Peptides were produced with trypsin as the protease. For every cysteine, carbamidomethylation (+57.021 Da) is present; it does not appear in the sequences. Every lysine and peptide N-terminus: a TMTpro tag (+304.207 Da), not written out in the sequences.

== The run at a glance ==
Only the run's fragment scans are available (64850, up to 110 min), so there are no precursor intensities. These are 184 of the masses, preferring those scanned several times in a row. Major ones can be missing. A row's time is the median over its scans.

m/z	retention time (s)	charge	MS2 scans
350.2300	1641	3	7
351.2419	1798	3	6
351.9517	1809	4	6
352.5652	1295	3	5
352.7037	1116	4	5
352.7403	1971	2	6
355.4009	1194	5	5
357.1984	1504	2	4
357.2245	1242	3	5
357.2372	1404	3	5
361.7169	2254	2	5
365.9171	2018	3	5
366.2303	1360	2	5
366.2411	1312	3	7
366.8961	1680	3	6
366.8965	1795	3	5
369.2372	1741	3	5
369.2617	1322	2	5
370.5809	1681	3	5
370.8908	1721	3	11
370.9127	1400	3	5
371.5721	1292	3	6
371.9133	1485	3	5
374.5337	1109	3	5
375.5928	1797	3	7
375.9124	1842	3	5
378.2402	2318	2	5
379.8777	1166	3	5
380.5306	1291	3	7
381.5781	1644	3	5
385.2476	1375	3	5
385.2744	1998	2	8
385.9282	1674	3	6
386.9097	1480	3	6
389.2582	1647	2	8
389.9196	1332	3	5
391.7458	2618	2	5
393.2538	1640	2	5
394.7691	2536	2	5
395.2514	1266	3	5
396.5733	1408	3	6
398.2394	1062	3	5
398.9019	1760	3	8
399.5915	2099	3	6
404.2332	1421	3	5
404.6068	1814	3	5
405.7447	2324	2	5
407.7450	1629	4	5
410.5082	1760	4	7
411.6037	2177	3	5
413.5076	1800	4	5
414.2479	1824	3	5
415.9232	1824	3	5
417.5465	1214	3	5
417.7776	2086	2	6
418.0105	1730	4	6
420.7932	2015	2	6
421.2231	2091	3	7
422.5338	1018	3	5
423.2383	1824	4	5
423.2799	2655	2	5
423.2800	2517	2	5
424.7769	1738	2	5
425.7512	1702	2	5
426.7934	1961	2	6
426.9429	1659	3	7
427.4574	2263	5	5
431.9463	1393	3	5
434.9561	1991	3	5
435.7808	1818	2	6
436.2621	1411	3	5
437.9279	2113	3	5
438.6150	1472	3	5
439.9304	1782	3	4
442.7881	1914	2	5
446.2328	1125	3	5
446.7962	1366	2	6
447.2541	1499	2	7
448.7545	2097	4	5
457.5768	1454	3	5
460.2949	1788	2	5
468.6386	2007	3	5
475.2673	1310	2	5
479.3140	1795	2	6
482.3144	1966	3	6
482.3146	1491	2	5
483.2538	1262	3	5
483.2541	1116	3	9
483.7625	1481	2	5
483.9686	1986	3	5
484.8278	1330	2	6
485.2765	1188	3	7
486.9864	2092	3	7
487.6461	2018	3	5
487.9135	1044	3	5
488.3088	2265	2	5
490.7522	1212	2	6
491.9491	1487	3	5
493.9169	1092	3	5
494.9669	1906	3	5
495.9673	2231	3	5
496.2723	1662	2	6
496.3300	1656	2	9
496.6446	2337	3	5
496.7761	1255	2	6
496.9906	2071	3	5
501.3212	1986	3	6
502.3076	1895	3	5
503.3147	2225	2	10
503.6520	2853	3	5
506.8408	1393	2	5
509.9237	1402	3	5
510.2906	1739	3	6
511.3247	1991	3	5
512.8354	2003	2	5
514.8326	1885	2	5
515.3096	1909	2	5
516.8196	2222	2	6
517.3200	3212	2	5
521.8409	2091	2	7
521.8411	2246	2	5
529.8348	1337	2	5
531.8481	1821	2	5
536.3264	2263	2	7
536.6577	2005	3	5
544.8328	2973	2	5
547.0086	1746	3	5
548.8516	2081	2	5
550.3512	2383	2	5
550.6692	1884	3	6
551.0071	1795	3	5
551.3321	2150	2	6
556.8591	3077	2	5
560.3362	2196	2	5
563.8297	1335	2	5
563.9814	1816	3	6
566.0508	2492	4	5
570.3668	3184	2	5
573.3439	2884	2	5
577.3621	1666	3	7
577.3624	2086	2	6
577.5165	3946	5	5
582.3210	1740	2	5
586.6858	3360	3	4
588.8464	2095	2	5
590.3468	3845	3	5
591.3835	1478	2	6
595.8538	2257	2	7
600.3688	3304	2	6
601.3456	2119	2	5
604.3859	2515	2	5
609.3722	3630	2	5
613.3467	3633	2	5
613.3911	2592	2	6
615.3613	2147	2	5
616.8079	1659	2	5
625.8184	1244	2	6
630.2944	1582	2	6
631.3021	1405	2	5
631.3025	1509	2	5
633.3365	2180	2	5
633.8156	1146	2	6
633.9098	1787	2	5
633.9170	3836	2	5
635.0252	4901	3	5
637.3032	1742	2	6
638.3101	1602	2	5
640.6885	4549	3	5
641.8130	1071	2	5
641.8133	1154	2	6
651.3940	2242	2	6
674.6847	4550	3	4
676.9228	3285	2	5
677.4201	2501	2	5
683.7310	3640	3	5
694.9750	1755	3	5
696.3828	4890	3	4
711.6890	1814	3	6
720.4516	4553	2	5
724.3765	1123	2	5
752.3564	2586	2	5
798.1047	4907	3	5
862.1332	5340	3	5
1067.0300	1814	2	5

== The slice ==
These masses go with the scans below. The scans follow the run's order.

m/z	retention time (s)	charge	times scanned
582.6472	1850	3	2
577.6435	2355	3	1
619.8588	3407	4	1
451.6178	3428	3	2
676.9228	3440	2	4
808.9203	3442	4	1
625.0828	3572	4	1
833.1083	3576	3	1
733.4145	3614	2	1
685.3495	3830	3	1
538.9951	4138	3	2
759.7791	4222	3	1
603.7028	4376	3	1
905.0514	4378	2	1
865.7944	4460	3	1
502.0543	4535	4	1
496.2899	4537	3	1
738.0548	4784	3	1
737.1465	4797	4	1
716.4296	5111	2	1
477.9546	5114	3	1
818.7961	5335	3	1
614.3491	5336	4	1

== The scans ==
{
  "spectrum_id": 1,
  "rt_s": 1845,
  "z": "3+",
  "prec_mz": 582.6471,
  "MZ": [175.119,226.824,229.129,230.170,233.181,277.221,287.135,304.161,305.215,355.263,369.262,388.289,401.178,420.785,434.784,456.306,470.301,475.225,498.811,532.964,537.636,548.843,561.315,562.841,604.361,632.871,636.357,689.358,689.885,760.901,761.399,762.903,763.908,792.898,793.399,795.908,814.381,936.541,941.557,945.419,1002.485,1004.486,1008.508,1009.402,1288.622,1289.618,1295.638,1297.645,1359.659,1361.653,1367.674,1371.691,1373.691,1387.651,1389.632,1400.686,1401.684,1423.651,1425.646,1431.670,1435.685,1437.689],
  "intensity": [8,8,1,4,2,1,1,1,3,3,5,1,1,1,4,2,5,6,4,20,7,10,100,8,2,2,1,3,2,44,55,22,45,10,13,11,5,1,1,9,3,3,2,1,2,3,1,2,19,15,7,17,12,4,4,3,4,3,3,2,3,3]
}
Ions assigned:
* 561.315 = parent-64^3
* 945.419 = y9-64
* 175.119 = y1
* 562.841 = b5^2
* 475.225 = y4
* 470.301 = b3^2
* 814.381 = y8-64
* 369.262 = b1^2
* 498.811 = b4^2
* 434.784 = b2^2
* 305.215 = tag ion
* 636.357 = b6^2
* 287.135 = y2-17
* 401.178 = y3-17
* 304.161 = y2
Potential peptides: {"KMAGQM(ox)GNER": 0.90}

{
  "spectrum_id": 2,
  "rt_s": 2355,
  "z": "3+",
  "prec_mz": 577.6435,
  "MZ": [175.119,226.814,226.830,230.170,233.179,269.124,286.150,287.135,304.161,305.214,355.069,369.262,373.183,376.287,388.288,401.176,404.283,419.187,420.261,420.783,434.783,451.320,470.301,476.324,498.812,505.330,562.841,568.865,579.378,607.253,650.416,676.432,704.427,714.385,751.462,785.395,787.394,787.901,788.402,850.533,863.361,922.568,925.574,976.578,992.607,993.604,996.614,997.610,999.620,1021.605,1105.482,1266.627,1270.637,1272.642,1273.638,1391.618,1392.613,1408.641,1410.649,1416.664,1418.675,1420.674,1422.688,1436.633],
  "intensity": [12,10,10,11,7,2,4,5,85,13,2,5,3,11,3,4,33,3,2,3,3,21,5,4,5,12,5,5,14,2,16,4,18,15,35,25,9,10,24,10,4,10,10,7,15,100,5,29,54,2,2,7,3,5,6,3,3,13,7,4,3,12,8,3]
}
Against scan 1, the neutral mass is about 15.01 Da lighter. Shared peaks include that scan's b1^2, b2^2, b3^2, b4^2, b5^2, y1 and y2.
Ions assigned:
* 304.161 = y2
* 714.385 = b8^2
* 305.214 = tag ion
* 175.119 = y1
* 922.568 = b3-17
* 562.841 = b5^2
* 996.614 = b4
* 287.135 = y2-17
* 498.812 = b4^2
* 470.301 = b3^2
* 369.262 = b1^2
* 401.176 = y3-18
* 863.361 = y8
* 286.150 = y2-18
* 434.783 = b2^2
* 419.187 = y3
* 607.253 = y5
Potential peptides: {"KMAGQMGN(deam)ER": 0.99}

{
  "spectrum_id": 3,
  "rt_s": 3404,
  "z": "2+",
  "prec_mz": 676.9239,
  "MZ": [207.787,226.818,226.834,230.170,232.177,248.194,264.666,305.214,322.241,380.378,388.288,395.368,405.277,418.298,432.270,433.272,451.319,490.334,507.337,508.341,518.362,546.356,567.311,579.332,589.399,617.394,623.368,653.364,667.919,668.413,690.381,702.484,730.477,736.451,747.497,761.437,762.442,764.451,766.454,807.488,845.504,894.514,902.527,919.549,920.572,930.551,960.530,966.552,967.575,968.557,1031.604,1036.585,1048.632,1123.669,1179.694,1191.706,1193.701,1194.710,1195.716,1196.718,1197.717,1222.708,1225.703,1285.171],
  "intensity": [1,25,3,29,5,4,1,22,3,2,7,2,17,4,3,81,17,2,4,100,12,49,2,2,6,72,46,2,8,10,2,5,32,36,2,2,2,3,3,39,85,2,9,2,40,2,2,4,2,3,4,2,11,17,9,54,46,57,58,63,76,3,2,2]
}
Ions assigned:
* 508.341 = y2
* 845.504 = b5
* 433.272 = b1
* 617.394 = b3
* 546.356 = b2
* 623.368 = y3
* 920.572 = y6
* 807.488 = y5
* 736.451 = y4
* 730.477 = b4
* 305.214 = tag ion
* 405.277 = a1
* 451.319 = y1
* 518.362 = a2
* 668.413 = parent-17^2
* 902.527 = b6
* 667.919 = parent-18^2
* 589.399 = a3
* 702.484 = a4
* 490.334 = y2-18
Potential peptides: {"QLALDGK": 0.85, "QLAIDGK": 0.15}

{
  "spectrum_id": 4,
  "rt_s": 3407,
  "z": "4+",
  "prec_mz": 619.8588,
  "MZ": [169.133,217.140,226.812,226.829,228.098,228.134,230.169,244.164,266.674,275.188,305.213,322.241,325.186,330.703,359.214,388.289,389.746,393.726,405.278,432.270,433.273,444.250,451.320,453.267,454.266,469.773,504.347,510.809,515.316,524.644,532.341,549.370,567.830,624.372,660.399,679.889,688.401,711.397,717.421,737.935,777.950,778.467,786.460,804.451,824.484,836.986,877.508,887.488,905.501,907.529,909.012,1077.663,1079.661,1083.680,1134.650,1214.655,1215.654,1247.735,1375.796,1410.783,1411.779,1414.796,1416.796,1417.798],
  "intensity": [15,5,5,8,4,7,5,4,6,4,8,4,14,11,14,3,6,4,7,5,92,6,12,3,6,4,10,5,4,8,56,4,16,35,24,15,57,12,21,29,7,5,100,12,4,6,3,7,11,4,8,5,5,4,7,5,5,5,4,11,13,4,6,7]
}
Ions assigned:
* 786.460 = y11^2
* 433.273 = b1
* 688.401 = y9^2
* 532.341 = b2
* 624.372 = y8^2
* 737.935 = y10^2
* 660.399 = b3
* 717.421 = b4
* 567.830 = y7^2
* 679.889 = y9-17^2
* 325.186 = internal-PVQ
* 804.451 = b5
* 905.501 = b6
* 504.347 = a2
* 524.644 = y11^3
* 909.012 = y14^2
* 305.213 = tag ion
* 887.488 = b6-18
* 228.134 = internal-VQ
* 1134.650 = y7
* 405.278 = a1
* 777.950 = y11-17^2
* 389.746 = y4^2
* 836.986 = y12^2
* 454.266 = y5^2
* 510.809 = y6^2
* 1247.735 = y8
* 907.529 = y5
* 1375.796 = y9
* 515.316 = b2-17
* 877.508 = a6
Potential peptides: {"QVQGSTPVQLNLENGKR": 0.99}

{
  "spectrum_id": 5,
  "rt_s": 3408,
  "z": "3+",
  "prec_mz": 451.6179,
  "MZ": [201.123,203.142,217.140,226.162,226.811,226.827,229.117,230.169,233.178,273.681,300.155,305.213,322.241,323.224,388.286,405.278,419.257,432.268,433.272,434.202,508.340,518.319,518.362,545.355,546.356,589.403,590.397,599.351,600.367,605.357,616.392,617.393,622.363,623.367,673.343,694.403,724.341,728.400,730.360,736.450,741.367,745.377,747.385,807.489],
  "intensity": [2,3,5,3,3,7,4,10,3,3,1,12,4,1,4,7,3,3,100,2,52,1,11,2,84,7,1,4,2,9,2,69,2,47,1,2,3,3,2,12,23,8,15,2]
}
The same neutral mass as scan 3, at another charge and at about the same time. Shared peaks include that scan's b1, b2, b3, y2, y3, y4 and y5.
Ions assigned:
* 433.272 = b1
* 546.356 = b2
* 617.393 = b3
* 508.340 = y2
* 623.367 = y3
* 736.450 = y4
* 305.213 = tag ion
* 518.362 = a2
* 605.357 = y3-18
* 405.278 = a1
* 589.403 = a3
* 229.117 = internal-LD
* 226.162 = y1^2
* 201.123 = internal-LD-28
* 807.489 = y5
* 600.367 = b3-17
* 300.155 = internal-ALD
Potential peptides: {"QLALDGK": 0.85, "QLAIDGK": 0.15}

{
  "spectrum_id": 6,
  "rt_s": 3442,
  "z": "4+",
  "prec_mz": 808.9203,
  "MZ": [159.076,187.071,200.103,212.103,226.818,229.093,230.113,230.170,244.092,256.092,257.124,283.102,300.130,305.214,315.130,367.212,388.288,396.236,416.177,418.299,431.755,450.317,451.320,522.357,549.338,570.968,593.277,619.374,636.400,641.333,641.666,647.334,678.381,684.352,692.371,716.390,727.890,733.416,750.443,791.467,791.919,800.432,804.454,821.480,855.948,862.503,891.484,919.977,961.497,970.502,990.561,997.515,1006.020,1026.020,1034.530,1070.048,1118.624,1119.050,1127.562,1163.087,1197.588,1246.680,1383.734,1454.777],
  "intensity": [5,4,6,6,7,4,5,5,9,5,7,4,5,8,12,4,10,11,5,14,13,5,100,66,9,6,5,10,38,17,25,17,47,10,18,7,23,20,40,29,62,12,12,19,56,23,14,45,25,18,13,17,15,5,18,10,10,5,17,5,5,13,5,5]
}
Ions assigned:
* 451.320 = y1
* 522.357 = y2
* 791.919 = b11^2
* 855.948 = b12^2
* 678.381 = b3
* 919.977 = b13^2
* 750.443 = y4
* 636.400 = y3
* 791.467 = b4
* 961.497 = b14-18^2
* 862.503 = b5
* 727.890 = b10^2
* 733.416 = y4-17
* 821.480 = y5
* 970.502 = b14^2
* 1034.530 = b16^2
* 692.371 = b9^2
* 1127.562 = b18^2
* 647.334 = y11^2
* 997.515 = b15-17^2
* 1006.020 = b15^2
* 891.484 = y6-17
* 418.299 = b1
* 990.561 = b6
* 1246.680 = b8
* 315.130 = internal-AGAD
* 804.454 = y5-17
* 1118.624 = b7
* 1070.048 = b17^2
* 619.374 = y3-17
* 244.092 = internal-GAD
* 549.338 = b2
* 305.214 = tag ion
* 257.124 = internal-QQ
* 212.103 = internal-QT-18
* 200.103 = internal-AQ
* 159.076 = internal-AS
* 1026.020 = b16-17^2
* 300.130 = internal-ANN
* 1197.588 = b20-18^2
* 1454.777 = b10
* 1383.734 = b9
* 1163.087 = b19^2
* 1119.050 = b18-17^2
* 230.113 = internal-QT
* 229.093 = internal-NN
* 187.071 = internal-AD
* 367.212 = y4-17^2
Potential peptides: {"LMEIAQQQHAQQQTAGADASANNAK": 0.99}

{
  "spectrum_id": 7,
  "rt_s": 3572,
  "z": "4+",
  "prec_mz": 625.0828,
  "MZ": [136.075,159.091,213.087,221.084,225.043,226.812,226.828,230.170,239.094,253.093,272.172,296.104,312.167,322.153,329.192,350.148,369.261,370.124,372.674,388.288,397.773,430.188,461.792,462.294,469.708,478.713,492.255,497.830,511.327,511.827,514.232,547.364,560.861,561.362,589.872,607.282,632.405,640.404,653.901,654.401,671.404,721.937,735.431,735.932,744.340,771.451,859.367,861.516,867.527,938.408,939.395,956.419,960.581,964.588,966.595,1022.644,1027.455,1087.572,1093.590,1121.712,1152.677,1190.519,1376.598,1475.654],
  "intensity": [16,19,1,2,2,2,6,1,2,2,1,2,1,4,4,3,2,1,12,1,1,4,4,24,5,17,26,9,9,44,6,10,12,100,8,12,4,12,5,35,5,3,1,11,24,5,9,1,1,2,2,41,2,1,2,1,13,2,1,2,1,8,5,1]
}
Ions assigned:
* 561.362 = b5^2
* 511.827 = b4^2
* 956.419 = y8
* 654.401 = b6^2
* 492.255 = y4
* 744.340 = y6
* 462.294 = b3^2
* 159.091 = imm W
* 478.713 = y8^2
* 136.075 = imm Y
* 1027.455 = y9
* 607.282 = y5
* 372.674 = y6^2
* 735.932 = b7^2
* 859.367 = y7
* 1190.519 = y10
* 514.232 = y9^2
* 469.708 = y8-18^2
* 771.451 = b8^2
* 1376.598 = y11
* 329.192 = y3
* 430.188 = y7^2
* 322.153 = internal-WY-28
* 350.148 = internal-WY
* 369.261 = b1^2
* 253.093 = internal-DH
* 939.395 = y8-17
* 938.408 = y8-18
* 1121.712 = b5
* 312.167 = y3-17
* 272.172 = y2
* 213.087 = internal-PD
* 1475.654 = y12
* 397.773 = b2^2
* 1022.644 = b4
Potential peptides: {"KGEVVWYAPDHDYGPR": 0.99}

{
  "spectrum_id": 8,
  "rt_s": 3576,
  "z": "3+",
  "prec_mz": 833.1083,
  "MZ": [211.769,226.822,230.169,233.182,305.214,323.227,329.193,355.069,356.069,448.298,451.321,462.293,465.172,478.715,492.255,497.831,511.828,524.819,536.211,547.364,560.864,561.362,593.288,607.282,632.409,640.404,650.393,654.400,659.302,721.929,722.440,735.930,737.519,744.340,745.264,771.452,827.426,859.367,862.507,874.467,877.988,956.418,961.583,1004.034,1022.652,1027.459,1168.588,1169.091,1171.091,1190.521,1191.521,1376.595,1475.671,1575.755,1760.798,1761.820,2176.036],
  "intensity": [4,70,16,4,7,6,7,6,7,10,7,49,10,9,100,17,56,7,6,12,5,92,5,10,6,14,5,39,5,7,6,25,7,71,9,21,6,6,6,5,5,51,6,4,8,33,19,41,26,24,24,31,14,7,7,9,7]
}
Same neutral mass as scan 7, in a different charge state and at about the same time. Shared peaks include scan 7's y6, y7, y8, y8^2, y9, y10, y11 and y12.
Ions assigned:
* 492.255 = y4
* 561.362 = b5^2
* 744.340 = y6
* 511.828 = b4^2
* 956.418 = y8
* 462.293 = b3^2
* 654.400 = b6^2
* 1027.459 = y9
* 1376.595 = y11
* 735.930 = b7^2
* 1191.521 = y10 isotope
* 1190.521 = y10
* 771.452 = b8^2
* 1475.671 = y12
* 465.172 = internal-PDHD
* 607.282 = y5
* 478.715 = y8^2
* 1022.652 = b4
* 305.214 = tag ion
* 737.519 = b1
* 1760.798 = y15
* 329.193 = y3
* 827.426 = parent-17^3
* 859.367 = y7
Potential peptides: {"KGEVVWYAPDHDYGPR": 0.99}

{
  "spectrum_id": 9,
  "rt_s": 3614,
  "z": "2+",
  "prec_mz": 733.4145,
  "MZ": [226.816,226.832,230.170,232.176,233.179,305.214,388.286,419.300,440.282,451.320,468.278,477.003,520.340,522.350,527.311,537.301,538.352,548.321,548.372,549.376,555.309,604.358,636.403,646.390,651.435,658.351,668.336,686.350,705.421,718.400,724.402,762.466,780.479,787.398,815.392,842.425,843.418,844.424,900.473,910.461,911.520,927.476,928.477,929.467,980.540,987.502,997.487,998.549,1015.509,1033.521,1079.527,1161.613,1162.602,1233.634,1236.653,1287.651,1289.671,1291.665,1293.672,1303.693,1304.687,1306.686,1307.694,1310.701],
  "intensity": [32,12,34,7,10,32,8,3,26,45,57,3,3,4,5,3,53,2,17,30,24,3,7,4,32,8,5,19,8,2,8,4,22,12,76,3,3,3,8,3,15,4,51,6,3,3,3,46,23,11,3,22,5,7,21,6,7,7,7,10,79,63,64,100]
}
Ions assigned:
* 815.392 = b4
* 468.278 = b1
* 538.352 = y2
* 928.477 = b5
* 998.549 = y6
* 451.320 = y1
* 651.435 = y3
* 305.214 = tag ion
* 440.282 = a1
* 555.309 = b2
* 1015.509 = b6
* 780.479 = y4
* 686.350 = b3
* 911.520 = y5
* 787.398 = a4
* 724.402 = parent-18^2
* 658.351 = a3
* 668.336 = b3-18
* 527.311 = a2
* 762.466 = y4-18
* 980.540 = y6-18
* 520.340 = y2-18
* 910.461 = b5-18
* 537.301 = b2-18
Potential peptides: {"YSMELSK": 0.99}

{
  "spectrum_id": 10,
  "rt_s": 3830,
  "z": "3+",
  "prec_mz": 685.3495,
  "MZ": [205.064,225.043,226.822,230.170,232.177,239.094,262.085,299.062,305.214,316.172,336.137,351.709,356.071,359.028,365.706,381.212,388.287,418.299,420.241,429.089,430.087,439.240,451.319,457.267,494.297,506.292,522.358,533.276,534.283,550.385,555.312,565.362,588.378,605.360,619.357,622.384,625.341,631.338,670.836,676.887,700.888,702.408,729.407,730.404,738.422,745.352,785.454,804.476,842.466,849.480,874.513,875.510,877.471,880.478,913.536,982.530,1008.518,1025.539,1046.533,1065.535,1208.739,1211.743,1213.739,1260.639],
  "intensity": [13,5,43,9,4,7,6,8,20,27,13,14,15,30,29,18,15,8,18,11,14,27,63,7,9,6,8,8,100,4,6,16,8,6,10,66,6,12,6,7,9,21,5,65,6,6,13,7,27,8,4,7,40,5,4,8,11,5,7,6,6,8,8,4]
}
Ions assigned:
* 534.283 = b2
* 622.384 = y3
* 730.404 = b4
* 451.319 = y1
* 877.471 = b5
* 842.466 = y5
* 702.408 = a4
* 305.214 = tag ion
* 420.241 = b1
* 565.362 = y2
* 785.454 = y4
* 205.064 = internal-GM(ox)
* 336.137 = internal-FMG
* 631.338 = b3
* 1008.518 = b6
* 849.480 = a5
* 982.530 = y7-64
* 1046.533 = y7
* 1065.535 = b7
* 506.292 = a2
* 605.360 = y3-17
* 262.085 = internal-GM(ox)G
* 1260.639 = y9-64
Potential peptides: {"DNPVFMGM(ox)GYGNK": 0.99}

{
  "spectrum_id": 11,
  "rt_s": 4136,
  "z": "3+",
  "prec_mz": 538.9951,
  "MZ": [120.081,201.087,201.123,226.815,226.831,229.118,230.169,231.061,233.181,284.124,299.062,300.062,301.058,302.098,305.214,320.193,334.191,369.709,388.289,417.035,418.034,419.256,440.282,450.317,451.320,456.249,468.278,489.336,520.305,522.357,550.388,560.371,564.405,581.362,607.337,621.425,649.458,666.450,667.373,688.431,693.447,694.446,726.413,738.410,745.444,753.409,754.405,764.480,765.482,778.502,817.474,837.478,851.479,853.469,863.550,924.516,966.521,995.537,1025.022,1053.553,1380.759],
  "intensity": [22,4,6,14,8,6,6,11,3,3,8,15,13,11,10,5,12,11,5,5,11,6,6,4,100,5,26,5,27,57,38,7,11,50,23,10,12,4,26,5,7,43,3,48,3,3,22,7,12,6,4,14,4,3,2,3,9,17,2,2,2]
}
Ions assigned:
* 451.320 = y1
* 738.410 = b4
* 550.388 = y2
* 520.305 = b2
* 667.373 = b3
* 120.081 = imm F
* 837.478 = b5
* 649.458 = y3
* 305.214 = tag ion
* 966.521 = b6
* 778.502 = y4
* 419.256 = b1
Potential peptides: {"NTFAVEVVK": 0.99}

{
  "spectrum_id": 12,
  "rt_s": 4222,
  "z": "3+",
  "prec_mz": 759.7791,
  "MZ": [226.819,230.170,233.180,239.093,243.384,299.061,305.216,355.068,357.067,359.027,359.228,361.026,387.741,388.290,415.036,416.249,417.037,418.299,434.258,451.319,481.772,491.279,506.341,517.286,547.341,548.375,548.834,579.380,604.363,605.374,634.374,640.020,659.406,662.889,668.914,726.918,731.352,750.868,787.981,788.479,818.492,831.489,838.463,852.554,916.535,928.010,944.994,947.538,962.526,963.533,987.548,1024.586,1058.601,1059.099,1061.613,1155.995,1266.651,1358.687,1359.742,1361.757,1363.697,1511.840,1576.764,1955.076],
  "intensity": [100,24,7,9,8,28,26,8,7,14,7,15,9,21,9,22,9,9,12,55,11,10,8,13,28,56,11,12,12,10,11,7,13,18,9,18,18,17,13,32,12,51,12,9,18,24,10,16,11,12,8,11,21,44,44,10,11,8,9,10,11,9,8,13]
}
Ions assigned:
* 451.319 = y1
* 547.341 = b2
* 305.216 = tag ion
* 947.538 = b6
* 579.380 = y2
* 818.492 = b5
* 434.258 = b1
* 634.374 = b3
* 1266.651 = b9
* 506.341 = y3^2
Potential peptides: {"EISLAEFGDKQK": 0.90}

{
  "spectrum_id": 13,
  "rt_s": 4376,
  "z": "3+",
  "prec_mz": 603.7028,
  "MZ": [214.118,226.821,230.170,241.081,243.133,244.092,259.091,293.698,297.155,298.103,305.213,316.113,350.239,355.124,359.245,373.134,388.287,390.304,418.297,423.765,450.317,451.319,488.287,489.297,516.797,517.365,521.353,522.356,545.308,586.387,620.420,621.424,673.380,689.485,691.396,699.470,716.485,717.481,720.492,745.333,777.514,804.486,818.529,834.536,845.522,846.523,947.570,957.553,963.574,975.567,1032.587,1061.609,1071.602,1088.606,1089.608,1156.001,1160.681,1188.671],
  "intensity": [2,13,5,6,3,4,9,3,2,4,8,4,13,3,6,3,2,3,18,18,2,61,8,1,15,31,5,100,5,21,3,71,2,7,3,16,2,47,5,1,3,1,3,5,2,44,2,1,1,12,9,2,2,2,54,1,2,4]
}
Ions assigned:
* 522.356 = y2
* 621.424 = y3
* 451.319 = y1
* 1089.608 = b8
* 717.481 = b4
* 846.523 = b5
* 517.365 = b2
* 586.387 = b3-18
* 418.297 = b1
* 699.470 = b4-18
* 975.567 = b6
* 259.091 = internal-EE
* 1032.587 = b7
* 305.213 = tag ion
* 689.485 = a4
* 241.081 = internal-EE-18
* 720.492 = y4
* 834.536 = y6
* 298.103 = internal-EEG-18
* 316.113 = internal-EEG
* 1188.671 = b9
* 244.092 = internal-EGG
* 777.514 = y5
* 373.134 = internal-EEGG
* 243.133 = internal-IE
* 390.304 = a1
* 818.529 = a5
* 214.118 = internal-GGV
* 1071.602 = b8-18
* 1061.609 = a8
* 1160.681 = a9
* 947.570 = a6
* 963.574 = y7
* 957.553 = b6-18
Potential peptides: {"LVSIEEGGVVAK": 0.99}

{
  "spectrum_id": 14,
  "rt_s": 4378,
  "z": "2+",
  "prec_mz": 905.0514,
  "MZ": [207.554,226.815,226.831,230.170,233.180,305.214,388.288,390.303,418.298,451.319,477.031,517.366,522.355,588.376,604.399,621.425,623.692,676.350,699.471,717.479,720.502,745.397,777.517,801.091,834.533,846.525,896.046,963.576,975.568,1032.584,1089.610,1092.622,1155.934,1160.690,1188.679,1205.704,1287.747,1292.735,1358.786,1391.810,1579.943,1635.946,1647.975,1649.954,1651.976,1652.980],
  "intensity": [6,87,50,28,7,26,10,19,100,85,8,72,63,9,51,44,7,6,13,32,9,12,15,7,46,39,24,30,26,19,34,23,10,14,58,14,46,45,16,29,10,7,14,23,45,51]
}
The same neutral mass as scan 13, at another charge and at about the same time. The peaks in common include scan 13's b8, b9, y1, y2, y3, y5, y6 and y7.
Ions assigned:
* 418.298 = b1
* 451.319 = y1
* 517.366 = b2
* 522.355 = y2
* 1188.679 = b9
* 604.399 = b3
* 1287.747 = b10
* 834.533 = y6
* 1292.735 = y10
* 621.425 = y3
* 846.525 = b5
* 1089.610 = b8
* 717.479 = b4
* 963.576 = y7
* 1391.810 = y11
* 305.214 = tag ion
* 975.568 = b6
* 896.046 = parent-18^2
* 1092.622 = y8
* 390.303 = a1
* 1032.584 = b7
* 1358.786 = b11
* 777.517 = y5
* 1160.690 = a9
* 1205.704 = y9
* 699.471 = b4-18
Potential peptides: {"LVSIEEGGVVAK": 0.99}

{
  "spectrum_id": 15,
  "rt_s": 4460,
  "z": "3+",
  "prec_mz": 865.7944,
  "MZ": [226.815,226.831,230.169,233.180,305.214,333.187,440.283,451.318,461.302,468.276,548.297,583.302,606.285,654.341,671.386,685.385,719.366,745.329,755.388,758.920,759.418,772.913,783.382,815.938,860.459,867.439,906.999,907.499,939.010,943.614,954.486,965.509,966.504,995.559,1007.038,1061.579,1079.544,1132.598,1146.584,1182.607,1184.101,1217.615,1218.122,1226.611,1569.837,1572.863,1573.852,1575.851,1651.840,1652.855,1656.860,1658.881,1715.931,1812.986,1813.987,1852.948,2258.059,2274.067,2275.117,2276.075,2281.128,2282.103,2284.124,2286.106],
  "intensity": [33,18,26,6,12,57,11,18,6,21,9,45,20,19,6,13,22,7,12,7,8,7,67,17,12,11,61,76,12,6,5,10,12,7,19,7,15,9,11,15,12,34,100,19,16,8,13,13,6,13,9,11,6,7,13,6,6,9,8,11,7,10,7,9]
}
Ions assigned:
* 907.499 = y14^2 isotope
* 783.382 = b4
* 906.999 = y14^2
* 333.187 = y3
* 583.302 = b2
* 719.366 = y7
* 468.276 = b1
* 606.285 = y6
* 1226.611 = y11
* 654.341 = b3
* 1007.038 = y16^2
* 815.938 = b9^2
* 1079.544 = y10
* 685.385 = b7^2
* 1813.987 = y14 isotope
* 305.214 = tag ion
* 755.388 = a4
* 939.010 = b11^2
* 440.283 = a1
* 965.509 = y9
* 759.418 = b8^2 isotope
* 995.559 = b12^2
* 758.920 = b8^2
* 1812.986 = y14
* 1715.931 = y13
Potential peptides: {"YDAEPGKFNVFIGTDSAR": 0.99}

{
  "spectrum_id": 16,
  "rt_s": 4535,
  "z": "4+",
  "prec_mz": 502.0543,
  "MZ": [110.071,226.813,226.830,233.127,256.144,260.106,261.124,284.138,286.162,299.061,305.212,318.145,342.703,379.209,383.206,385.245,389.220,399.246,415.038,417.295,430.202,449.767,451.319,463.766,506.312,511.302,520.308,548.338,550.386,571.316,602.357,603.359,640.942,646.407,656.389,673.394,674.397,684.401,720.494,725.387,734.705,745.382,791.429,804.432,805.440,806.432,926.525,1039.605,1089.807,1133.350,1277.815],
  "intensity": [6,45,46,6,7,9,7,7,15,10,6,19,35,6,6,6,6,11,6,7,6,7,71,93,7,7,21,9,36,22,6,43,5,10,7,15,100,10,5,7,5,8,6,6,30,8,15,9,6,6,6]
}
Ions assigned:
* 463.766 = b5^2
* 451.319 = y1
* 550.386 = y2
* 342.703 = b3^2
* 571.316 = b2
* 520.308 = b6^2
* 318.145 = internal-PYG
* 286.162 = b2^2
* 926.525 = b5
* 399.246 = b4^2
* 684.401 = b3
* 1039.605 = b6
* 511.302 = b6-18^2
* 261.124 = internal-PY
* 110.071 = imm H
* 233.127 = internal-PY-28
* 305.212 = tag ion
Potential peptides: {"EHIIEIPYGVVK": 0.99}

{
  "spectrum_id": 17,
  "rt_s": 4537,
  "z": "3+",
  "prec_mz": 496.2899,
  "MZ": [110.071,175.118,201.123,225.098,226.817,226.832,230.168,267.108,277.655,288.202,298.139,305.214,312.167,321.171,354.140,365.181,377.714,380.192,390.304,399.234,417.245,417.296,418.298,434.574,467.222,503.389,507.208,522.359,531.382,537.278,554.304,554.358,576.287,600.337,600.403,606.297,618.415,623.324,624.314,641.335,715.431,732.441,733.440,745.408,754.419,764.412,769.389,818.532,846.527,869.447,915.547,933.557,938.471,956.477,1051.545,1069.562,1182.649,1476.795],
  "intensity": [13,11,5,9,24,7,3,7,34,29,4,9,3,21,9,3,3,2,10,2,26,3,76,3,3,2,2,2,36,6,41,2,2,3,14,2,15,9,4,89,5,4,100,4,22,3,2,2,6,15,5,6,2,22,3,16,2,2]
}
Ions assigned:
* 733.440 = b4
* 641.335 = y5
* 418.298 = b1
* 554.304 = y4
* 531.382 = b2
* 277.655 = y4^2
* 288.202 = y2
* 417.245 = y3
* 754.419 = y6
* 956.477 = y8
* 321.171 = y5^2
* 1069.562 = y9
* 869.447 = y7
* 618.415 = b3
* 600.403 = b3-18
* 110.071 = imm H
* 175.118 = y1
* 390.304 = a1
* 354.140 = internal-SHE
* 225.098 = internal-SH
* 305.214 = tag ion
* 623.324 = y5-18
* 267.108 = internal-HE
* 846.527 = b5
* 537.278 = y4-17
* 933.557 = b6
* 201.123 = internal-LS
* 715.431 = b4-18
* 915.547 = b6-18
* 624.314 = y5-17
* 312.167 = y5-18^2
* 377.714 = y6^2
* 600.337 = b8^2
* 467.222 = internal-ISHE
* 1051.545 = y9-18
* 938.471 = y8-18
* 399.234 = y3-18
* 380.192 = internal-HEL
* 818.532 = a5
* 503.389 = a2
Potential peptides: {"LLSDISHELR": 0.99}

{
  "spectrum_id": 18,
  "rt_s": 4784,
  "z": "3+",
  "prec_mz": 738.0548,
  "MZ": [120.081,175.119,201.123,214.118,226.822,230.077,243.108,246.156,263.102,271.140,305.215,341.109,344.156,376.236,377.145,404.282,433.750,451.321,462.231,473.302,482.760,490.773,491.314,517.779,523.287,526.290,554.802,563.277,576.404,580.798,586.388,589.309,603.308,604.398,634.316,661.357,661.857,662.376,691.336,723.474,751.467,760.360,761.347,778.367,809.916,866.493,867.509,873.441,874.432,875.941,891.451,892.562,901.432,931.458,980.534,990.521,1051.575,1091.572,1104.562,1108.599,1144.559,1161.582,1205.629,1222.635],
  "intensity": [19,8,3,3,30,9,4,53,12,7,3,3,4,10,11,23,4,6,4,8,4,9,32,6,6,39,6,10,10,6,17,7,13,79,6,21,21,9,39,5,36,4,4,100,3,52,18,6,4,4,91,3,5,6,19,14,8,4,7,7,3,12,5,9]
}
Ions assigned:
* 778.367 = y8
* 891.451 = y9
* 604.398 = b3
* 246.156 = y2
* 866.493 = b5
* 691.336 = y7
* 751.467 = b4
* 491.314 = b2
* 404.282 = b1
* 120.081 = imm F
* 980.534 = b6
* 586.388 = b3-18
* 990.521 = y10
* 263.102 = internal-FD
* 1161.582 = y12
* 377.145 = internal-FDN
* 563.277 = y5
* 576.404 = a3
* 1222.635 = b9
* 230.077 = internal-DN
* 175.119 = y1
* 473.302 = b2-18
* 1051.575 = b7
* 1108.599 = b8
* 1104.562 = y11
* 271.140 = internal-GNV
* 634.316 = y6
* 873.441 = y9-18
* 723.474 = a4
* 462.231 = y4
* 1091.572 = b8-17
* 760.360 = y8-18
* 874.432 = y9-17
* 344.156 = y3-17
* 243.108 = internal-NAG
* 761.347 = y8-17
* 305.215 = tag ion
* 1144.559 = y12-17
* 214.118 = internal-NV
* 201.123 = internal-SI
Potential peptides: {"VSIFDNAGNVISGATTDAR": 0.99}

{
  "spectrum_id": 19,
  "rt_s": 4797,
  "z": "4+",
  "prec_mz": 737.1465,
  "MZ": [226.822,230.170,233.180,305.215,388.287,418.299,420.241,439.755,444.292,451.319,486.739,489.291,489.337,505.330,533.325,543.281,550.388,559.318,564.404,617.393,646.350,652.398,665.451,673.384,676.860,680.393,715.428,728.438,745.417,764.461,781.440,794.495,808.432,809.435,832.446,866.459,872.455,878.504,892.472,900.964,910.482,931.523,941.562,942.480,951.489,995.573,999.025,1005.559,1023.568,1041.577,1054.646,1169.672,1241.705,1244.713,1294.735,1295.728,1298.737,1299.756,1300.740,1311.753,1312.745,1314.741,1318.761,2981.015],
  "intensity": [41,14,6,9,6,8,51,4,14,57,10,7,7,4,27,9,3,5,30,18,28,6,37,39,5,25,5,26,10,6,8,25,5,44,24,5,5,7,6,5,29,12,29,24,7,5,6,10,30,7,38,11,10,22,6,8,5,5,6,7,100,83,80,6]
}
Ions assigned:
* 646.350 = y6
* 832.446 = y8
* 942.480 = b15-18^2
* 617.393 = b3
* 444.292 = y4
* 931.523 = y9
* 745.417 = y7
* 305.215 = tag ion
* 418.299 = b1
* 489.337 = b2
* 878.504 = b5
* 951.489 = b15^2
* 764.461 = b4
* 999.025 = b16-18^2
* 900.964 = b14^2
* 559.318 = y5
* 872.455 = b13^2
Potential peptides: {"IAQFNVVSEAHNEGTIVSVSDGVIR": 0.99}
Likely interfering peptide: DLFETLK (2+, m/z 737.44): y1 451.319, b2 533.325, y2 564.404, y3 665.451, b3 680.393, y4 794.495, b4 809.435, b5 910.482, y5 941.562, b6 1023.568, y6 1054.646

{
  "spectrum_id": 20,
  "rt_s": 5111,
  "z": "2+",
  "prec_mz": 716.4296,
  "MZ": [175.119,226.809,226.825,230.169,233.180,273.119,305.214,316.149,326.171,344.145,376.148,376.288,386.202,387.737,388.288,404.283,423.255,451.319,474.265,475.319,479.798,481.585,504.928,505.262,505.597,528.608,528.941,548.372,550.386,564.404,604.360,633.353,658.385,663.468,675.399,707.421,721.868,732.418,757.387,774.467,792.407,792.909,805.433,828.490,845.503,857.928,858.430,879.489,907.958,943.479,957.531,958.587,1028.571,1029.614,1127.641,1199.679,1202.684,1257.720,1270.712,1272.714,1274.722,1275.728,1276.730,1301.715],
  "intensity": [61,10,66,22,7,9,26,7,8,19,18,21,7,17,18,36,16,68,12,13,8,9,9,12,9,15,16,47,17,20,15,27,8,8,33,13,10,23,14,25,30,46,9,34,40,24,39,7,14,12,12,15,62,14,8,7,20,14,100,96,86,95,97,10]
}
Ions assigned:
* 1028.571 = y10
* 175.119 = y1
* 845.503 = b6
* 404.283 = b1
* 828.490 = y8
* 675.399 = b4
* 305.214 = tag ion
* 774.467 = b5
* 376.288 = a1
* 604.360 = b3
* 958.587 = b7
* 1029.614 = b8
* 475.319 = b2
* 707.421 = parent-18^2
* 474.265 = y4
* 957.531 = y9
* 273.119 = y2-17
* 658.385 = y6
* 386.202 = y3-17
Potential peptides: {"VAEAVALALDR": 0.99}

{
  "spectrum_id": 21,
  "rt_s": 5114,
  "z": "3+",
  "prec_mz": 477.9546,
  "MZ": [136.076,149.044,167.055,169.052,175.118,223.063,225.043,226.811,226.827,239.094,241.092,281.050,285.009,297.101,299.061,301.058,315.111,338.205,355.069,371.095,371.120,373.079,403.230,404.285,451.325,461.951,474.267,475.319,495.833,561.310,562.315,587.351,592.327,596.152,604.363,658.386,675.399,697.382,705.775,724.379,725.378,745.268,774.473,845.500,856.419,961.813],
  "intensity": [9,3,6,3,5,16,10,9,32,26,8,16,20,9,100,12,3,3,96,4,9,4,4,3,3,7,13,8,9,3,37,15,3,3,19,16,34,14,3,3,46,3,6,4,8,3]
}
Same neutral mass as scan 20, at another charge and at about the same time. Shared peaks include scan 20's b2, b3, b4, b5, b6, y1, y4 and y6.
Ions assigned:
* 675.399 = b4
* 604.363 = b3
* 658.386 = y6
* 587.351 = y5
* 474.267 = y4
* 475.319 = b2
* 774.473 = b5
* 175.118 = y1
* 403.230 = y3
* 845.500 = b6
* 404.285 = b1
Potential peptides: {"VAEAVALALDR": 0.99}

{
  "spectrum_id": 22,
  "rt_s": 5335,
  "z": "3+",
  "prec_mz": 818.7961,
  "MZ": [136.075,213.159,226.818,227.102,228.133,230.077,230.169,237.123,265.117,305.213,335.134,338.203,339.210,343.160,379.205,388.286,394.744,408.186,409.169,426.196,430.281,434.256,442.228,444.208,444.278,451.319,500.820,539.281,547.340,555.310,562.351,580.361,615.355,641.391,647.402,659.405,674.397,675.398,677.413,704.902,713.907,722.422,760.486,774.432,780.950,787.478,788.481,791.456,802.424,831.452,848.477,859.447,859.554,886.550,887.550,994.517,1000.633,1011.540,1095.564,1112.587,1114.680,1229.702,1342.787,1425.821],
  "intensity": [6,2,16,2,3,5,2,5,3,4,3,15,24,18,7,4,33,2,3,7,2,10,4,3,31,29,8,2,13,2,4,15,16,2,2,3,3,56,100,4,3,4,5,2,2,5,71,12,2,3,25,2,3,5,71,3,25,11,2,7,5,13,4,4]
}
Ions assigned:
* 677.413 = y3
* 788.481 = b4
* 887.550 = b5
* 675.398 = b3
* 451.319 = y1
* 848.477 = y5
* 1000.633 = b6
* 339.210 = y3^2
* 343.160 = internal-LND
* 580.361 = y2
* 547.340 = b2
* 1229.702 = b8
* 791.456 = y4
* 1011.540 = y6
* 434.256 = b1
* 1112.587 = y7
* 136.075 = imm Y
* 1114.680 = b7
* 237.123 = internal-TY-28
* 760.486 = a4
* 230.077 = internal-ND
* 562.351 = y2-18
* 442.228 = internal-VLND
* 305.213 = tag ion
* 1425.821 = b10-18
* 1342.787 = b9
* 659.405 = y3-18
* 859.554 = a5
* 831.452 = y5-17
* 335.134 = internal-YGN
* 994.517 = y6-17
* 444.208 = internal-NDLT
* 265.117 = internal-TY
* 228.133 = internal-LN
* 1095.564 = y7-17
* 647.402 = a3
* 213.159 = internal-LV
* 774.432 = y4-17
* 227.102 = internal-PE
Potential peptides: {"EIQLVLNDLTYGNPEK": 0.99}

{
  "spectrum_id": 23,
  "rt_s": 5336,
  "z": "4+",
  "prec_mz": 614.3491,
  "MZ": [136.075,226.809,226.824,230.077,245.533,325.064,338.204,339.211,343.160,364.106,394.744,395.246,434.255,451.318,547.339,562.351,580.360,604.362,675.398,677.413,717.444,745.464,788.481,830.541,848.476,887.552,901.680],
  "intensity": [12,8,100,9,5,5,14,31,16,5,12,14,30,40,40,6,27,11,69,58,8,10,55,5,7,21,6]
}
Same neutral mass as scan 22, at another charge and at about the same time. Recurring here: scan 22's b3, b4, b5, y1, y2, y3, y3^2 and y5.
Ions assigned:
* 675.398 = b3
* 677.413 = y3
* 788.481 = b4
* 451.318 = y1
* 547.339 = b2
* 339.211 = y3^2
* 434.255 = b1
* 580.360 = y2
* 887.552 = b5
* 343.160 = internal-LND
* 136.075 = imm Y
* 230.077 = internal-ND
* 848.476 = y5
* 562.351 = y2-18
Potential peptides: {"EIQLVLNDLTYGNPEK": 0.99}

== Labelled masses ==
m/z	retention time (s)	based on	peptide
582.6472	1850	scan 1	KMAGQM(ox)GNER
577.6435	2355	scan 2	KMAGQMGN(deam)ER
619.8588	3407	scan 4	QVQGSTPVQLNLENGKR
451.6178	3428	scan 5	QLALDGK
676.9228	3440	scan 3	QLALDGK
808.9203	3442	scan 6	LMEIAQQQHAQQQTAGADASANNAK
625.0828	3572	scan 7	KGEVVWYAPDHDYGPR
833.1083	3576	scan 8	KGEVVWYAPDHDYGPR
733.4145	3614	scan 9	YSMELSK
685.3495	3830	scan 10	DNPVFMGM(ox)GYGNK
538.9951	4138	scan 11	NTFAVEVVK
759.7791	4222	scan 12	EISLAEFGDKQK
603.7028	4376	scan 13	LVSIEEGGVVAK
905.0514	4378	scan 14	LVSIEEGGVVAK
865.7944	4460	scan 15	YDAEPGKFNVFIGTDSAR
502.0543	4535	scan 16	EHIIEIPYGVVK
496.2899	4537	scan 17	LLSDISHELR
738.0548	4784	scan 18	VSIFDNAGNVISGATTDAR
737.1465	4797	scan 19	IAQFNVVSEAHNEGTIVSVSDGVIR
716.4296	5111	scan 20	VAEAVALALDR
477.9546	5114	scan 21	VAEAVALALDR
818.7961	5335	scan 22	EIQLVLNDLTYGNPEK
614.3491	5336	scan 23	EIQLVLNDLTYGNPEK